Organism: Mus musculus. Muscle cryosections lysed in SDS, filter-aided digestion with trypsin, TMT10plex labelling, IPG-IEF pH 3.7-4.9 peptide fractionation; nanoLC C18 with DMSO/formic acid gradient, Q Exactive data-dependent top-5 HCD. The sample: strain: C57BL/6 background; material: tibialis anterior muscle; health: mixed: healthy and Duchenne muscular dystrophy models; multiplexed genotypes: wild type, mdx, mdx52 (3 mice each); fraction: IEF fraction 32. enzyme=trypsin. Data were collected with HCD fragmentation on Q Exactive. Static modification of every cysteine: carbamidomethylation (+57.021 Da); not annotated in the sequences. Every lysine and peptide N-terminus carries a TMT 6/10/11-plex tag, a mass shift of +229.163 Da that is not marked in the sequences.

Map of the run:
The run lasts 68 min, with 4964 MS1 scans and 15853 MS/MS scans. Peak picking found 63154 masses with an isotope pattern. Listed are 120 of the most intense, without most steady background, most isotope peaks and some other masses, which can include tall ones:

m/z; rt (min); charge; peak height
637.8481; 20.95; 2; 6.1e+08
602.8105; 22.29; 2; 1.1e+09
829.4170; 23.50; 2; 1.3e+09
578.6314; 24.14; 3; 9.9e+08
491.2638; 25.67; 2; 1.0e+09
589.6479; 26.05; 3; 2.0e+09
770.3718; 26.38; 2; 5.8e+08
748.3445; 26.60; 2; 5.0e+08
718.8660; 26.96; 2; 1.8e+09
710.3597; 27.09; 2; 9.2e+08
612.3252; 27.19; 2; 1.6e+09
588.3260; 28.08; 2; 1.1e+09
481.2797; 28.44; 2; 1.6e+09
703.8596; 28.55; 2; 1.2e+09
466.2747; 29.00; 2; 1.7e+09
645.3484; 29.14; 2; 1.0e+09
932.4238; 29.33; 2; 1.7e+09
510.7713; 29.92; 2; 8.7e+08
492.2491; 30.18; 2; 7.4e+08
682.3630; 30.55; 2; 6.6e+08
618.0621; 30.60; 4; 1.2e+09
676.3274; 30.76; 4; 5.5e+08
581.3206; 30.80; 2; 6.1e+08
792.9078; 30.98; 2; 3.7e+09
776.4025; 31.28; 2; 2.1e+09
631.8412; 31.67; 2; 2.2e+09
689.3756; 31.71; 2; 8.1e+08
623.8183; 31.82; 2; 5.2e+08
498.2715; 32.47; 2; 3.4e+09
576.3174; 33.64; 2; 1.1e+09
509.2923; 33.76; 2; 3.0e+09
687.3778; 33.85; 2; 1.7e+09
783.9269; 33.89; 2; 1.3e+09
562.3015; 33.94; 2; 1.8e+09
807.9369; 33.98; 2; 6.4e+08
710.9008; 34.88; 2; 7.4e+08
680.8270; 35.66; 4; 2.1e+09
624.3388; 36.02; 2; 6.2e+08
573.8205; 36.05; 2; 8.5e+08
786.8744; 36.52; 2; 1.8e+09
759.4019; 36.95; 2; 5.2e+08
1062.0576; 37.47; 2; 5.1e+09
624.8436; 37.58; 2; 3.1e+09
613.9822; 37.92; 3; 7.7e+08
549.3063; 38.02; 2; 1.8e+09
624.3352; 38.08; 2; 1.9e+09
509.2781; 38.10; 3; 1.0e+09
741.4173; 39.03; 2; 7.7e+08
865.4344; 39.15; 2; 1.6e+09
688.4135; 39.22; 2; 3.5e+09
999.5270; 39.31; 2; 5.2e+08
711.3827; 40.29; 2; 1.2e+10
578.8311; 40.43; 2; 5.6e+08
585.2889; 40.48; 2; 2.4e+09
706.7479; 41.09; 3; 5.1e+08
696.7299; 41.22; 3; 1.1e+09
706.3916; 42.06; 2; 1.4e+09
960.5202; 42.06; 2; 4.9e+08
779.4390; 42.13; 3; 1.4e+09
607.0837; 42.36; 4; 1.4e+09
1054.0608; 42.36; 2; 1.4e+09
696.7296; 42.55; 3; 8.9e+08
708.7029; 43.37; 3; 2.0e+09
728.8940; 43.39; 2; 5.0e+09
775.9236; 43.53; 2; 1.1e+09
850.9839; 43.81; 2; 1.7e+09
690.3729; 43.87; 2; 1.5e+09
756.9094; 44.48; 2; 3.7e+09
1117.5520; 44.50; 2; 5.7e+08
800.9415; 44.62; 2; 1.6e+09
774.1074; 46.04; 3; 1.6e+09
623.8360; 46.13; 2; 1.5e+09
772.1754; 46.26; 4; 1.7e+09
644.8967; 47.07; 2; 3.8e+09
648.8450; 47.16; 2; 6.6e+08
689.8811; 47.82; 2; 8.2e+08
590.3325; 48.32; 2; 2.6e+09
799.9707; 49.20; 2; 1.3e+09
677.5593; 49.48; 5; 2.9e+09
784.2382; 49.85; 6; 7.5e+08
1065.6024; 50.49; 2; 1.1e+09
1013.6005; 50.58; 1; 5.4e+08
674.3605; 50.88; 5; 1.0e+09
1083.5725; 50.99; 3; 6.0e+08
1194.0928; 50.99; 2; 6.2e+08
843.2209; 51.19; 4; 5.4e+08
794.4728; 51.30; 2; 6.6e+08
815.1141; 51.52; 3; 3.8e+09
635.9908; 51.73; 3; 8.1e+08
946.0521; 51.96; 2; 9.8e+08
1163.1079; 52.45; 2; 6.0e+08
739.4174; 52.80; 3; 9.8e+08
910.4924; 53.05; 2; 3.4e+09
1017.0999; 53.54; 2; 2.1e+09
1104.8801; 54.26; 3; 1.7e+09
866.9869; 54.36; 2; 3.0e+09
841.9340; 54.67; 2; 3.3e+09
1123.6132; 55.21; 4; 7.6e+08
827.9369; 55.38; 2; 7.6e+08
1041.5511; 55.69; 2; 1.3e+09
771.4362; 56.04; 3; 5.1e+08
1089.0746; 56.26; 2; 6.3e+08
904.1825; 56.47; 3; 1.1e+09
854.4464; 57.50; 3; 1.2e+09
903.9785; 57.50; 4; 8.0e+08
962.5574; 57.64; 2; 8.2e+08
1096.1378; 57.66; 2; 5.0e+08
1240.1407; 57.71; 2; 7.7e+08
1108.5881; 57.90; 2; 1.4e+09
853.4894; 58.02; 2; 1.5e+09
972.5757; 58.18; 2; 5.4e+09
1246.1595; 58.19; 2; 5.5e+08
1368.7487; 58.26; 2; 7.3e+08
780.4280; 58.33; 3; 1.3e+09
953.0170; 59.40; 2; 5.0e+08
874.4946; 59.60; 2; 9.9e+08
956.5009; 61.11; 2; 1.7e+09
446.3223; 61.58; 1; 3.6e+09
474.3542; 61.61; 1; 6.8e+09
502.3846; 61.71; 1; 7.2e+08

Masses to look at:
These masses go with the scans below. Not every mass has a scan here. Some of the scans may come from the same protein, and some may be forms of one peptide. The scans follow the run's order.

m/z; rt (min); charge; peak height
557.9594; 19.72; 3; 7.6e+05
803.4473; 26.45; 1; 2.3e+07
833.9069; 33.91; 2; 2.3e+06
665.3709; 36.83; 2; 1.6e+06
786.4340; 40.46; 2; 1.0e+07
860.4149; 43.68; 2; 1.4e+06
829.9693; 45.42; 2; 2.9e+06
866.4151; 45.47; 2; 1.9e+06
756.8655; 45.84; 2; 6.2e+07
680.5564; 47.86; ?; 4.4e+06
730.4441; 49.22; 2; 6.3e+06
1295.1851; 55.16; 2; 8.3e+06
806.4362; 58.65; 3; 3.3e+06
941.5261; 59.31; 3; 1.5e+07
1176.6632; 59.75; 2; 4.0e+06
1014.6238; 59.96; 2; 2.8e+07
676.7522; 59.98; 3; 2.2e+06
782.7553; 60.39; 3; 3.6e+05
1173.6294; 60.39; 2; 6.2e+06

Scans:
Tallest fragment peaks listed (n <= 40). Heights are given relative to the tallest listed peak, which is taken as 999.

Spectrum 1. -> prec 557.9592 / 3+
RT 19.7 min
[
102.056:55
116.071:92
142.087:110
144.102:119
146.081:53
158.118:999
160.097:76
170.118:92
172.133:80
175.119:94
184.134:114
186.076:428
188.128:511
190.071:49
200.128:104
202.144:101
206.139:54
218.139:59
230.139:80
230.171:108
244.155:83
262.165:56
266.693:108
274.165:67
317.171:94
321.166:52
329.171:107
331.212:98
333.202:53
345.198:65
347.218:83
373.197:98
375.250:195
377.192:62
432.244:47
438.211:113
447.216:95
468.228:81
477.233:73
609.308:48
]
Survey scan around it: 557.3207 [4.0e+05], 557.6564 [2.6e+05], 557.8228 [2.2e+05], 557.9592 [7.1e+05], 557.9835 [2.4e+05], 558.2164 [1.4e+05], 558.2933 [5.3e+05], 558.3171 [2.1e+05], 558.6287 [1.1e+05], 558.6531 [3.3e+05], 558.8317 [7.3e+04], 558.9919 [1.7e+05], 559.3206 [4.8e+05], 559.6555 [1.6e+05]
Rank 1: DYTAESDEKR
ID confidence: 90%
Fragment assignments:
m/z 175.119: y1
m/z 266.693: y2^2
m/z 331.212: y3^2
m/z 432.244: y5^2
m/z 345.198: b1
m/z 609.308: b3
m/z 102.056: Imm-E
m/z 230.171: tag ion

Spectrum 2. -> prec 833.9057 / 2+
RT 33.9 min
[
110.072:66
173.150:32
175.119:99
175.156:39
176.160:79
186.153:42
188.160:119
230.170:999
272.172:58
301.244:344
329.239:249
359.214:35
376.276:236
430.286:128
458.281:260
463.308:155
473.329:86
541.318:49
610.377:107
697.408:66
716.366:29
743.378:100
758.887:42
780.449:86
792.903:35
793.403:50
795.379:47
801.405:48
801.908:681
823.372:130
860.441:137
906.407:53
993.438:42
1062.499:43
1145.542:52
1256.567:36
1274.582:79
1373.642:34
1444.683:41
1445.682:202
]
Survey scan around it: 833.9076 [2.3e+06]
Rank 1: VEM(+15.99)SDM(+31.99)SFSK
ID confidence: 90%
Fragment assignments:
m/z 376.276: y1
m/z 463.308: y2
m/z 610.377: y3
m/z 697.408: y4
m/z 860.441: y5
m/z 1062.499: y7
m/z 329.239: b1
m/z 458.281: b2
m/z 1145.542: y8-CH4SO
m/z 1274.582: y9-CH4SO
m/z 541.318: b3-CH4SO
m/z 743.378: b5-CH4SO
m/z 906.407: b6-CH4SO
m/z 993.438: b7-CH4SO
m/z 301.244: a1
m/z 430.286: a2
m/z 801.908: precursor-CH4SO^2
m/z 230.170: tag ion

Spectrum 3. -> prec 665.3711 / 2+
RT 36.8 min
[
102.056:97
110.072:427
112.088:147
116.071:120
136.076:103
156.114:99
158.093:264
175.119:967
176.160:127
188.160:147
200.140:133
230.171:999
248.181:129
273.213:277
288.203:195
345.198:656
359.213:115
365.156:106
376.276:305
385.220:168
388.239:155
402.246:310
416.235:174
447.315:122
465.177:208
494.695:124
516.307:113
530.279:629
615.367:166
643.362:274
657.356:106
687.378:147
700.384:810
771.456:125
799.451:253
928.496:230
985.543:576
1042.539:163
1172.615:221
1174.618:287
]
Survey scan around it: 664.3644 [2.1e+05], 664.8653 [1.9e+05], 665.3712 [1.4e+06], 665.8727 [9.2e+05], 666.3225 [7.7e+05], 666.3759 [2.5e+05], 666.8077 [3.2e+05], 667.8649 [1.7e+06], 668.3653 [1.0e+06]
Rank 1: DANLGVENLR
ID confidence: 99%
Fragment assignments:
m/z 175.119: y1
m/z 288.203: y2
m/z 402.246: y3
m/z 687.378: y6
m/z 985.543: y9
m/z 345.198: b1
m/z 416.235: b2
m/z 530.279: b3
m/z 643.362: b4
m/z 700.384: b5
m/z 799.451: b6
m/z 928.496: b7
m/z 1042.539: b8
m/z 158.093: y1-NH3
m/z 385.220: y3-NH3
m/z 388.239: a2
m/z 615.367: a4
m/z 771.456: a6
m/z 102.056: Imm-E
m/z 112.088: Imm-R-NH3
m/z 230.171: tag ion

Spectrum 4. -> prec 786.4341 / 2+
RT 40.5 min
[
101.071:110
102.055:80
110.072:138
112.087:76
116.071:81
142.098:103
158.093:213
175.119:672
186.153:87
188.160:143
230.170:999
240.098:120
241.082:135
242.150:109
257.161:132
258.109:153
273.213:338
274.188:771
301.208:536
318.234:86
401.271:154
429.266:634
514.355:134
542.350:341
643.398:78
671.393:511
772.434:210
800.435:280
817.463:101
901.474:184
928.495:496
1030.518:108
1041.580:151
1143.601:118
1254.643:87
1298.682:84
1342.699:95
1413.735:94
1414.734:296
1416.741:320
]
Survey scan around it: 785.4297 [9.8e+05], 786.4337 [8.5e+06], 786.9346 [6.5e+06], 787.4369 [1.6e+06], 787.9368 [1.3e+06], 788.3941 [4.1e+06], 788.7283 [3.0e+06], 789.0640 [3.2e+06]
Rank 1: AQLEEQLQEVR
ID confidence: 99%
Fragment assignments:
m/z 175.119: y1
m/z 274.188: y2
m/z 772.434: y6
m/z 901.474: y7
m/z 1030.518: y8
m/z 1143.601: y9
m/z 301.208: b1
m/z 429.266: b2
m/z 542.350: b3
m/z 671.393: b4
m/z 800.435: b5
m/z 928.495: b6
m/z 1041.580: b7
m/z 1298.682: b9
m/z 158.093: y1-NH3
m/z 257.161: y2-NH3
m/z 1254.643: y10-NH3
m/z 273.213: a1
m/z 401.271: a2
m/z 514.355: a3
m/z 643.398: a4
m/z 240.098: int EQ-H2O
m/z 242.150: int QL
m/z 258.109: int EQ
m/z 101.071: Imm-Q
m/z 102.055: Imm-E
m/z 112.087: Imm-R-NH3
m/z 230.170: tag ion

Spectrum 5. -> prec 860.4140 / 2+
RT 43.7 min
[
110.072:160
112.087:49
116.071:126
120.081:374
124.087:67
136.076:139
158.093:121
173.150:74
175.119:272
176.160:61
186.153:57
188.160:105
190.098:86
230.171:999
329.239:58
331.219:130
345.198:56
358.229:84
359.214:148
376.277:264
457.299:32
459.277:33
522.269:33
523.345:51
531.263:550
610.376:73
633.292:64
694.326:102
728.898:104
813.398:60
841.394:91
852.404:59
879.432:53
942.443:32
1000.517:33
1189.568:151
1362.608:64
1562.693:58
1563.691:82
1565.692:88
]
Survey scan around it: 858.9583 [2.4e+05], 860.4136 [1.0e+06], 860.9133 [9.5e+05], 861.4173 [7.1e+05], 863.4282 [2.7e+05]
Rank 1: EGDYFTQQGE(+14.02)FR
ID confidence: 85%
Fragment assignments:
m/z 175.119: y1
m/z 522.269: y4
m/z 879.432: y7
m/z 1189.568: y9
m/z 359.214: b1
m/z 531.263: b3
m/z 694.326: b4
m/z 841.394: b5
m/z 942.443: b6
m/z 158.093: y1-NH3
m/z 331.219: a1
m/z 813.398: a5
m/z 112.087: Imm-R-NH3
m/z 120.081: Imm-F
m/z 136.076: Imm-Y
m/z 230.171: tag ion

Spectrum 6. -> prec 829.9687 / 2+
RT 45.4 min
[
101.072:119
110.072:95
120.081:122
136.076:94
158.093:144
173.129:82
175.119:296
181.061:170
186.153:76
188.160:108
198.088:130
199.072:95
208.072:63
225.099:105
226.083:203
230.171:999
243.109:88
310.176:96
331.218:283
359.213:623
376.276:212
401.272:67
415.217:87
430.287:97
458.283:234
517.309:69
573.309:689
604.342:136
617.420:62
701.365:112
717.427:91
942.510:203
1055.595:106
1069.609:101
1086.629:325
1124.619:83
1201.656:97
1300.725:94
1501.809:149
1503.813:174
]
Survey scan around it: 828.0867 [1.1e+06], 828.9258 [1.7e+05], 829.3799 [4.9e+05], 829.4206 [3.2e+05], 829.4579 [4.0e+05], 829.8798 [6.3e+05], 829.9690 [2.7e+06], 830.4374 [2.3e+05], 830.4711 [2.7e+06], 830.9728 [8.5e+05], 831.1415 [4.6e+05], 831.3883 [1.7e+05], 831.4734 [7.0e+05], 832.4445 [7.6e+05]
Rank 1: EVDQQLLSIQTR
ID confidence: 99%
Fragment assignments:
m/z 175.119: y1
m/z 517.309: y4
m/z 604.342: y5
m/z 717.427: y6
m/z 1086.629: y9
m/z 1201.656: y10
m/z 1300.725: y11
m/z 359.213: b1
m/z 458.283: b2
m/z 573.309: b3
m/z 701.365: b4
m/z 942.510: b6
m/z 1055.595: b7
m/z 158.093: y1-NH3
m/z 1069.609: y9-NH3
m/z 1124.619: b8-H2O
m/z 331.218: a1
m/z 430.287: a2
m/z 101.072: Imm-Q
m/z 230.171: tag ion

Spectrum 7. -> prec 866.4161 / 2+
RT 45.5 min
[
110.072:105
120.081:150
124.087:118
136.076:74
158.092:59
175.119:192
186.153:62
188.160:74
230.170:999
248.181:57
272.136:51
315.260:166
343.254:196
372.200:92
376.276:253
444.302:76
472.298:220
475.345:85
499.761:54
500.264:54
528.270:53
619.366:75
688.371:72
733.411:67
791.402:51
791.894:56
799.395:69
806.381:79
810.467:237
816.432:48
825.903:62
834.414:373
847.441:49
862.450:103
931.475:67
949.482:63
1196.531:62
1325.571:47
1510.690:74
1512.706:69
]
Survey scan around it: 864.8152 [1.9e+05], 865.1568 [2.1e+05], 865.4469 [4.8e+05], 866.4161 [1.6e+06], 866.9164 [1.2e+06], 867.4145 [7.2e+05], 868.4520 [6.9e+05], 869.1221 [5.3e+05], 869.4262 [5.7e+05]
Rank 1: IQ(+0.98)FNESFAEM(+15.99)NR
ID confidence: 99%
Fragment assignments:
m/z 175.119: y1
m/z 343.254: b1
m/z 472.298: b2
m/z 619.366: b3
m/z 733.411: b4
m/z 862.450: b5
m/z 949.482: b6
m/z 158.092: y1-NH3
m/z 272.136: y2-NH3
m/z 372.200: y3-CH4SO
m/z 806.381: y7-CH4SO
m/z 1196.531: y10-CH4SO
m/z 1325.571: y11-CH4SO
m/z 931.475: b6-H2O
m/z 315.260: a1
m/z 444.302: a2
m/z 834.414: precursor-CH4SO^2
m/z 120.081: Imm-F
m/z 230.170: tag ion

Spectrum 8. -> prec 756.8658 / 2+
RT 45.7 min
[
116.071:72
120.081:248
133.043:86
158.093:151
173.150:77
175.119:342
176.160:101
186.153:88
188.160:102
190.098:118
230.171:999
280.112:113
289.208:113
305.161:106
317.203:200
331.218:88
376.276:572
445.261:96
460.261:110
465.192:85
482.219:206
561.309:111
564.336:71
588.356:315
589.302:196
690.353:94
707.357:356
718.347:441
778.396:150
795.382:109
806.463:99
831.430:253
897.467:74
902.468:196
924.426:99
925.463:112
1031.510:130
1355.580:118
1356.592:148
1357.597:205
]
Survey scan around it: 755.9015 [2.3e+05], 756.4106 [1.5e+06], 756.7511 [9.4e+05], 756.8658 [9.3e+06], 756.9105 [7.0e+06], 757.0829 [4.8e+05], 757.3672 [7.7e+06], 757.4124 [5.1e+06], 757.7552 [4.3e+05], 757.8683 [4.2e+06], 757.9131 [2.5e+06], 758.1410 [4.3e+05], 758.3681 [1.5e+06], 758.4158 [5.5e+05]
Rank 1: SE(+14.02)EELAECFR
ID confidence: 85%
Fragment assignments:
m/z 175.119: y1
m/z 482.219: y3
m/z 795.382: y6
m/z 924.426: y7
m/z 317.203: b1
m/z 460.261: b2
m/z 589.302: b3
m/z 718.347: b4
m/z 831.430: b5
m/z 902.468: b6
m/z 1031.510: b7
m/z 158.093: y1-NH3
m/z 305.161: y2-NH3
m/z 465.192: y3-NH3
m/z 289.208: a1
m/z 561.309: a3
m/z 690.353: a4
m/z 120.081: Imm-F
m/z 133.043: Imm-C(cam)
m/z 230.171: tag ion

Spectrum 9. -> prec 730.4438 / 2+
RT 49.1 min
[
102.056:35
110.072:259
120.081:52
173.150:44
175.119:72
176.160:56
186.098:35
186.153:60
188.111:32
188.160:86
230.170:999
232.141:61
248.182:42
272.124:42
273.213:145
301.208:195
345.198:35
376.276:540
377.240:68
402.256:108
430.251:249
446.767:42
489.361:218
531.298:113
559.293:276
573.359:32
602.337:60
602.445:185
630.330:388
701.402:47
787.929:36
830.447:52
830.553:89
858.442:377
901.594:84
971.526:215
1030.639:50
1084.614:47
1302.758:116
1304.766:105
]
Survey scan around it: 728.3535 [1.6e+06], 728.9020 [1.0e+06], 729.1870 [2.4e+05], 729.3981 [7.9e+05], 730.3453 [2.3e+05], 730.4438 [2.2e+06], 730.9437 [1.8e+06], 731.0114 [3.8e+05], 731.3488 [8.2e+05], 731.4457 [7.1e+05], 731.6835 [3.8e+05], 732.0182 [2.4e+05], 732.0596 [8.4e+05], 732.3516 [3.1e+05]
Rank 1: AEEAVELLK
ID confidence: 99%
Fragment assignments:
m/z 376.276: y1
m/z 489.361: y2
m/z 602.445: y3
m/z 830.553: y5
m/z 901.594: y6
m/z 1030.639: y7
m/z 301.208: b1
m/z 430.251: b2
m/z 559.293: b3
m/z 630.330: b4
m/z 858.442: b6
m/z 971.526: b7
m/z 1084.614: b8
m/z 273.213: a1
m/z 402.256: a2
m/z 531.298: a3
m/z 602.337: a4
m/z 830.447: a6
m/z 102.056: Imm-E
m/z 230.170: tag ion

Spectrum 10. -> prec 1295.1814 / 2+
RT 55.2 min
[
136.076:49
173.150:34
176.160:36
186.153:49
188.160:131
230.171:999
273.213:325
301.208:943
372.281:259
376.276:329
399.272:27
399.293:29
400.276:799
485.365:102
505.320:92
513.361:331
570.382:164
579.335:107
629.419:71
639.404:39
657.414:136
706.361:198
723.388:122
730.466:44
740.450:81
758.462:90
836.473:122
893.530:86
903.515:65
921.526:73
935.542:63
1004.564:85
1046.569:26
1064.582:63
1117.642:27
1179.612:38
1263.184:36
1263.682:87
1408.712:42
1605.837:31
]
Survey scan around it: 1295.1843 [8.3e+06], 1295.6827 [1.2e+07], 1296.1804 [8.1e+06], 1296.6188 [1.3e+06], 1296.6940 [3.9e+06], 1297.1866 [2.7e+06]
Rank 1: AVIGSTYM(+15.99)LTQDEVLW(+31.99)EK
ID confidence: 90%
Fragment assignments:
m/z 376.276: y1
m/z 505.320: y2
m/z 723.388: y3
m/z 836.473: y4
m/z 935.542: y5
m/z 1064.582: y6
m/z 1179.612: y7
m/z 1408.712: y9
m/z 301.208: b1
m/z 400.276: b2
m/z 513.361: b3
m/z 570.382: b4
m/z 657.414: b5
m/z 758.462: b6
m/z 921.526: b7
m/z 706.361: y3-NH3
m/z 1046.569: y6-H2O
m/z 639.404: b5-H2O
m/z 740.450: b6-H2O
m/z 903.515: b7-H2O
m/z 1004.564: b8-CH4SO
m/z 1117.642: b9-CH4SO
m/z 273.213: a1
m/z 372.281: a2
m/z 485.365: a3
m/z 629.419: a5
m/z 730.466: a6
m/z 893.530: a7
m/z 1263.184: precursor-CH4SO^2
m/z 136.076: Imm-Y
m/z 230.171: tag ion
m/z 1263.682: precursor-CH4SO^2+i

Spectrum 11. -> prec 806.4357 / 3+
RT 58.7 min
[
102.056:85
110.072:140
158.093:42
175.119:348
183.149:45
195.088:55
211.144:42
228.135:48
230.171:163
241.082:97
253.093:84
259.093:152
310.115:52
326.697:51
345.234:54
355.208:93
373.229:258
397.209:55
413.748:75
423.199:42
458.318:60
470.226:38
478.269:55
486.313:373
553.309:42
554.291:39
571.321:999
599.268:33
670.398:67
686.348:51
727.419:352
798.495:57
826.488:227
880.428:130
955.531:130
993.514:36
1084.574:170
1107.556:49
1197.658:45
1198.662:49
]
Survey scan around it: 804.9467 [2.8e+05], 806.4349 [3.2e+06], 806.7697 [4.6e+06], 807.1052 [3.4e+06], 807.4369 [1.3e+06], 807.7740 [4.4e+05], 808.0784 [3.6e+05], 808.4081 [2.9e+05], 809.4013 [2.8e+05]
Rank 1: E(+14.02)LPSGVEELLNLGHDPLADR
ID confidence: 90%
Fragment assignments:
m/z 175.119: y1
m/z 571.321: y5
m/z 686.348: y6
m/z 880.428: y8
m/z 993.514: y9
m/z 1107.556: y10
m/z 373.229: b1
m/z 486.313: b2
m/z 670.398: b4
m/z 727.419: b5
m/z 826.488: b6
m/z 955.531: b7
m/z 1084.574: b8
m/z 1197.658: b9
m/z 158.093: y1-NH3
m/z 553.309: y5-H2O
m/z 345.234: a1
m/z 458.318: a2
m/z 798.495: a6
m/z 183.149: int LP-CO
m/z 195.088: int GH
m/z 211.144: int LP
m/z 228.135: int LN
m/z 241.082: int EE-H2O
m/z 253.093: int HD
m/z 259.093: int EE
m/z 310.115: int GHD
m/z 397.209: int DPLA
m/z 423.199: int LGHD
m/z 470.226: int PSGVE
m/z 599.268: int PSGVEE
m/z 102.056: Imm-E
m/z 110.072: Imm-H
m/z 230.171: tag ion
m/z 1198.662: b9+i

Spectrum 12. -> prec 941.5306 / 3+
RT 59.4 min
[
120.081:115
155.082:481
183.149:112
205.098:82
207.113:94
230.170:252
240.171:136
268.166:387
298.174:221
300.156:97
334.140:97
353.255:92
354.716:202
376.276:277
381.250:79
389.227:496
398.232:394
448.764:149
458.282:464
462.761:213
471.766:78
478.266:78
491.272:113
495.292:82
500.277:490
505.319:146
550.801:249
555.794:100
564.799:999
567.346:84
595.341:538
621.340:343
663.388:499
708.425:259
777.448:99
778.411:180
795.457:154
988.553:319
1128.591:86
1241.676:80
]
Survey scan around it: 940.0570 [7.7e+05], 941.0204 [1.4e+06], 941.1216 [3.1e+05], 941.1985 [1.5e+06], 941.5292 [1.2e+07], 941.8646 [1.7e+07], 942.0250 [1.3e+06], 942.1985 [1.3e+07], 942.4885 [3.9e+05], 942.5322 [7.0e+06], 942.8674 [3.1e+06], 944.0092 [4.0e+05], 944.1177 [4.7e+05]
Rank 1: IDHLSFGELVPGIINPLDGTEK
ID confidence: 99%
Fragment assignments:
m/z 376.276: y1
m/z 505.319: y2
m/z 663.388: y4
m/z 778.411: y5
m/z 988.553: y7
m/z 458.282: b2
m/z 595.341: b3
m/z 298.174: b3^2
m/z 708.425: b4
m/z 354.716: b4^2
m/z 795.457: b5
m/z 398.232: b5^2
m/z 471.766: b6^2
m/z 500.277: b7^2
m/z 1128.591: b8
m/z 564.799: b8^2
m/z 1241.676: b9
m/z 621.340: b9^2
m/z 777.448: b5-H2O
m/z 389.227: b5-H2O^2
m/z 462.761: b6-H2O^2
m/z 491.272: b7-H2O^2
m/z 555.794: b8-H2O^2
m/z 567.346: a3
m/z 155.082: int PG
m/z 205.098: int FG
m/z 268.166: int PGI
m/z 300.156: int GEL
m/z 334.140: int FGE
m/z 381.250: int PGII
m/z 495.292: int PGIIN
m/z 120.081: Imm-F
m/z 230.170: tag ion

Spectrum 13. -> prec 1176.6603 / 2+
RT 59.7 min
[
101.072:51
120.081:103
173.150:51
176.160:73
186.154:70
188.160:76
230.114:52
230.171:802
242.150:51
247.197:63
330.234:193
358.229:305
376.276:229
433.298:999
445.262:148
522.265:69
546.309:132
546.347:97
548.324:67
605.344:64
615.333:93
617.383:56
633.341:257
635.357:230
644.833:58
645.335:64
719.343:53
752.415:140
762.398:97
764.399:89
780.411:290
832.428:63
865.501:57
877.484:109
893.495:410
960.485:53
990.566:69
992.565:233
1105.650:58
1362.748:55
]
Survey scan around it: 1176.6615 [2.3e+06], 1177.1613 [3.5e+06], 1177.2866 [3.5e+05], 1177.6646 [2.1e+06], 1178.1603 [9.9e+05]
Rank 1: QSTSFLVLQEILESDGK
ID confidence: 99%
Fragment assignments:
m/z 376.276: y1
m/z 433.298: y2
m/z 548.324: y3
m/z 635.357: y4
m/z 764.399: y5
m/z 877.484: y6
m/z 990.566: y7
m/z 358.229: b1
m/z 445.262: b2
m/z 546.309: b3
m/z 633.341: b4
m/z 780.411: b5
m/z 893.495: b6
m/z 992.565: b7
m/z 1105.650: b8
m/z 1362.748: b10
m/z 615.333: b4-H2O
m/z 762.398: b5-H2O
m/z 330.234: a1
m/z 605.344: a4
m/z 752.415: a5
m/z 865.501: a6
m/z 242.150: int LQ
m/z 101.072: Imm-Q
m/z 120.081: Imm-F
m/z 230.171: tag ion

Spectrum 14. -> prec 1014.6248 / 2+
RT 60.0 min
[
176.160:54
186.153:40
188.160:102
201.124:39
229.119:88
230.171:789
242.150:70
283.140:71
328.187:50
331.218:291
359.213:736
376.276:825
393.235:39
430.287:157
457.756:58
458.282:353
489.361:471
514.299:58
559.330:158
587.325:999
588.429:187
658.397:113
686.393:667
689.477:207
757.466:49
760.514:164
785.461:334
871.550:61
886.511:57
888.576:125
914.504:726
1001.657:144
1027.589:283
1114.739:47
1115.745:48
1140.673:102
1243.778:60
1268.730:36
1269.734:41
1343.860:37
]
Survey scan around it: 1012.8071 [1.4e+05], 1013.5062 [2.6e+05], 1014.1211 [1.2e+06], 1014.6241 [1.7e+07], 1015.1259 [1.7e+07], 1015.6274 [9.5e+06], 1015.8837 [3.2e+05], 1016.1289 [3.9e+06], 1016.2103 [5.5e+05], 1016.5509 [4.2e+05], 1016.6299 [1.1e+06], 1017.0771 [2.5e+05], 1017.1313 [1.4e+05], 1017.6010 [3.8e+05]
Rank 1: EVEVVEIIQATVIK
ID confidence: 99%
Fragment assignments:
m/z 376.276: y1
m/z 489.361: y2
m/z 588.429: y3
m/z 689.477: y4
m/z 760.514: y5
m/z 888.576: y6
m/z 1001.657: y7
m/z 1114.739: y8
m/z 1243.778: y9
m/z 359.213: b1
m/z 458.282: b2
m/z 587.325: b3
m/z 686.393: b4
m/z 785.461: b5
m/z 914.504: b6
m/z 1027.589: b7
m/z 1140.673: b8
m/z 1268.730: b9
m/z 871.550: y6-NH3
m/z 331.218: a1
m/z 430.287: a2
m/z 559.330: a3
m/z 658.397: a4
m/z 757.466: a5
m/z 886.511: a6
m/z 201.124: int TV
m/z 229.119: int VE
m/z 242.150: int IQ
m/z 328.187: int VEV
m/z 230.171: tag ion
m/z 1115.745: y8+i
m/z 1269.734: b9+i

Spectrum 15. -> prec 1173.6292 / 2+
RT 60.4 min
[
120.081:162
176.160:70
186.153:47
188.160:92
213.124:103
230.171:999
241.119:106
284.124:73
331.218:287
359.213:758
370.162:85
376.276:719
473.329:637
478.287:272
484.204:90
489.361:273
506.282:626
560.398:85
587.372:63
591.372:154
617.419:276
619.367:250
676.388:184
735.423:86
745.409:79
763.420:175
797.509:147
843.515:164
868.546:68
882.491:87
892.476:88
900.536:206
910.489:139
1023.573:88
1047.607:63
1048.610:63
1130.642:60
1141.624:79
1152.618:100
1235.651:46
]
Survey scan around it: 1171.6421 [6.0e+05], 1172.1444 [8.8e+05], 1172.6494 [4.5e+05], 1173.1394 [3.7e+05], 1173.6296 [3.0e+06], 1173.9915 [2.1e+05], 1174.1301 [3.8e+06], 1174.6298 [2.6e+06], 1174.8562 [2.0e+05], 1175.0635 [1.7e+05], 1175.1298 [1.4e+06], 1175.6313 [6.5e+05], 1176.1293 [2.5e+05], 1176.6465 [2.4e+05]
Rank 1: EFIGSFLEM(+15.99)FGPEGALK
ID confidence: 99%
Fragment assignments:
m/z 376.276: y1
m/z 489.361: y2
m/z 560.398: y3
m/z 617.419: y4
m/z 843.515: y6
m/z 900.536: y7
m/z 1047.607: y8
m/z 359.213: b1
m/z 506.282: b2
m/z 619.367: b3
m/z 676.388: b4
m/z 763.420: b5
m/z 910.489: b6
m/z 1023.573: b7
m/z 1152.618: b8
m/z 1130.642: y9-CH4SO
m/z 745.409: b5-H2O
m/z 892.476: b6-H2O
m/z 1235.651: b9-CH4SO
m/z 331.218: a1
m/z 478.287: a2
m/z 591.372: a3
m/z 735.423: a5
m/z 882.491: a6
m/z 1141.624: precursor-CH4SO^2
m/z 284.124: int GPE
m/z 120.081: Imm-F
m/z 230.171: tag ion
m/z 1048.610: y8+i

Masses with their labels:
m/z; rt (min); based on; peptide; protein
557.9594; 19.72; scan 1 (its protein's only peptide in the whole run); DYTAESDEKR; Gramd1b (rests on one peptide)
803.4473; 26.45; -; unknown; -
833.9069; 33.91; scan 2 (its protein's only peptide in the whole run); VEM(+15.99)SDM(+31.99)SFSK; B2m (rests on one peptide)
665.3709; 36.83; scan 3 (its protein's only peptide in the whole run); DANLGVENLR; Acacb (rests on one peptide)
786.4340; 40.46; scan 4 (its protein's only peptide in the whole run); AQLEEQLQEVR; Eps15 (rests on one peptide)
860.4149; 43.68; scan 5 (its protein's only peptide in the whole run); EGDYFTQQGE(+14.02)FR; Stt3b (rests on one peptide)
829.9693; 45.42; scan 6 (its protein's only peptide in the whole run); EVDQQLLSIQTR; Tubb1 (rests on one peptide)
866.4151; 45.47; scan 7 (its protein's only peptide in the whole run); IQ(+0.98)FNESFAEM(+15.99)NR; Cox4i1 (rests on one peptide)
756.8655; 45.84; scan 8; SE(+14.02)EELAECFR; Tnnc2
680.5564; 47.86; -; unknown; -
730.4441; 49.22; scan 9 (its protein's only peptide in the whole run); AEEAVELLK; Adat2 (rests on one peptide)
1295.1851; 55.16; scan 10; AVIGSTYM(+15.99)LTQDEVLW(+31.99)EK; Mvp
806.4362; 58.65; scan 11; E(+14.02)LPSGVEELLNLGHDPLADR; Mvp
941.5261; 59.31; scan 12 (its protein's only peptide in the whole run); IDHLSFGELVPGIINPLDGTEK; Ergic2 (rests on one peptide)
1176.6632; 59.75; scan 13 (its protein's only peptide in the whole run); QSTSFLVLQEILESDGK; Pdlim1 (rests on one peptide)
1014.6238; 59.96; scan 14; EVEVVEIIQATVIK; Mvp
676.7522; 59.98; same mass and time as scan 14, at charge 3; EVEVVEIIQATVIK; Mvp
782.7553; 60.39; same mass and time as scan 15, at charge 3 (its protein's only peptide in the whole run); EFIGSFLEM(+15.99)FGPEGALK; Pcyt1a (rests on one peptide)
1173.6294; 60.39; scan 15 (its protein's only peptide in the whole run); EFIGSFLEM(+15.99)FGPEGALK; Pcyt1a (rests on one peptide)

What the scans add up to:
- Scans 10, 11 and 14: 3 peptides of Major vault protein (Mvp, Q9EQK5). These scans cover residues 156-169 and 400-437 of its 861 residues.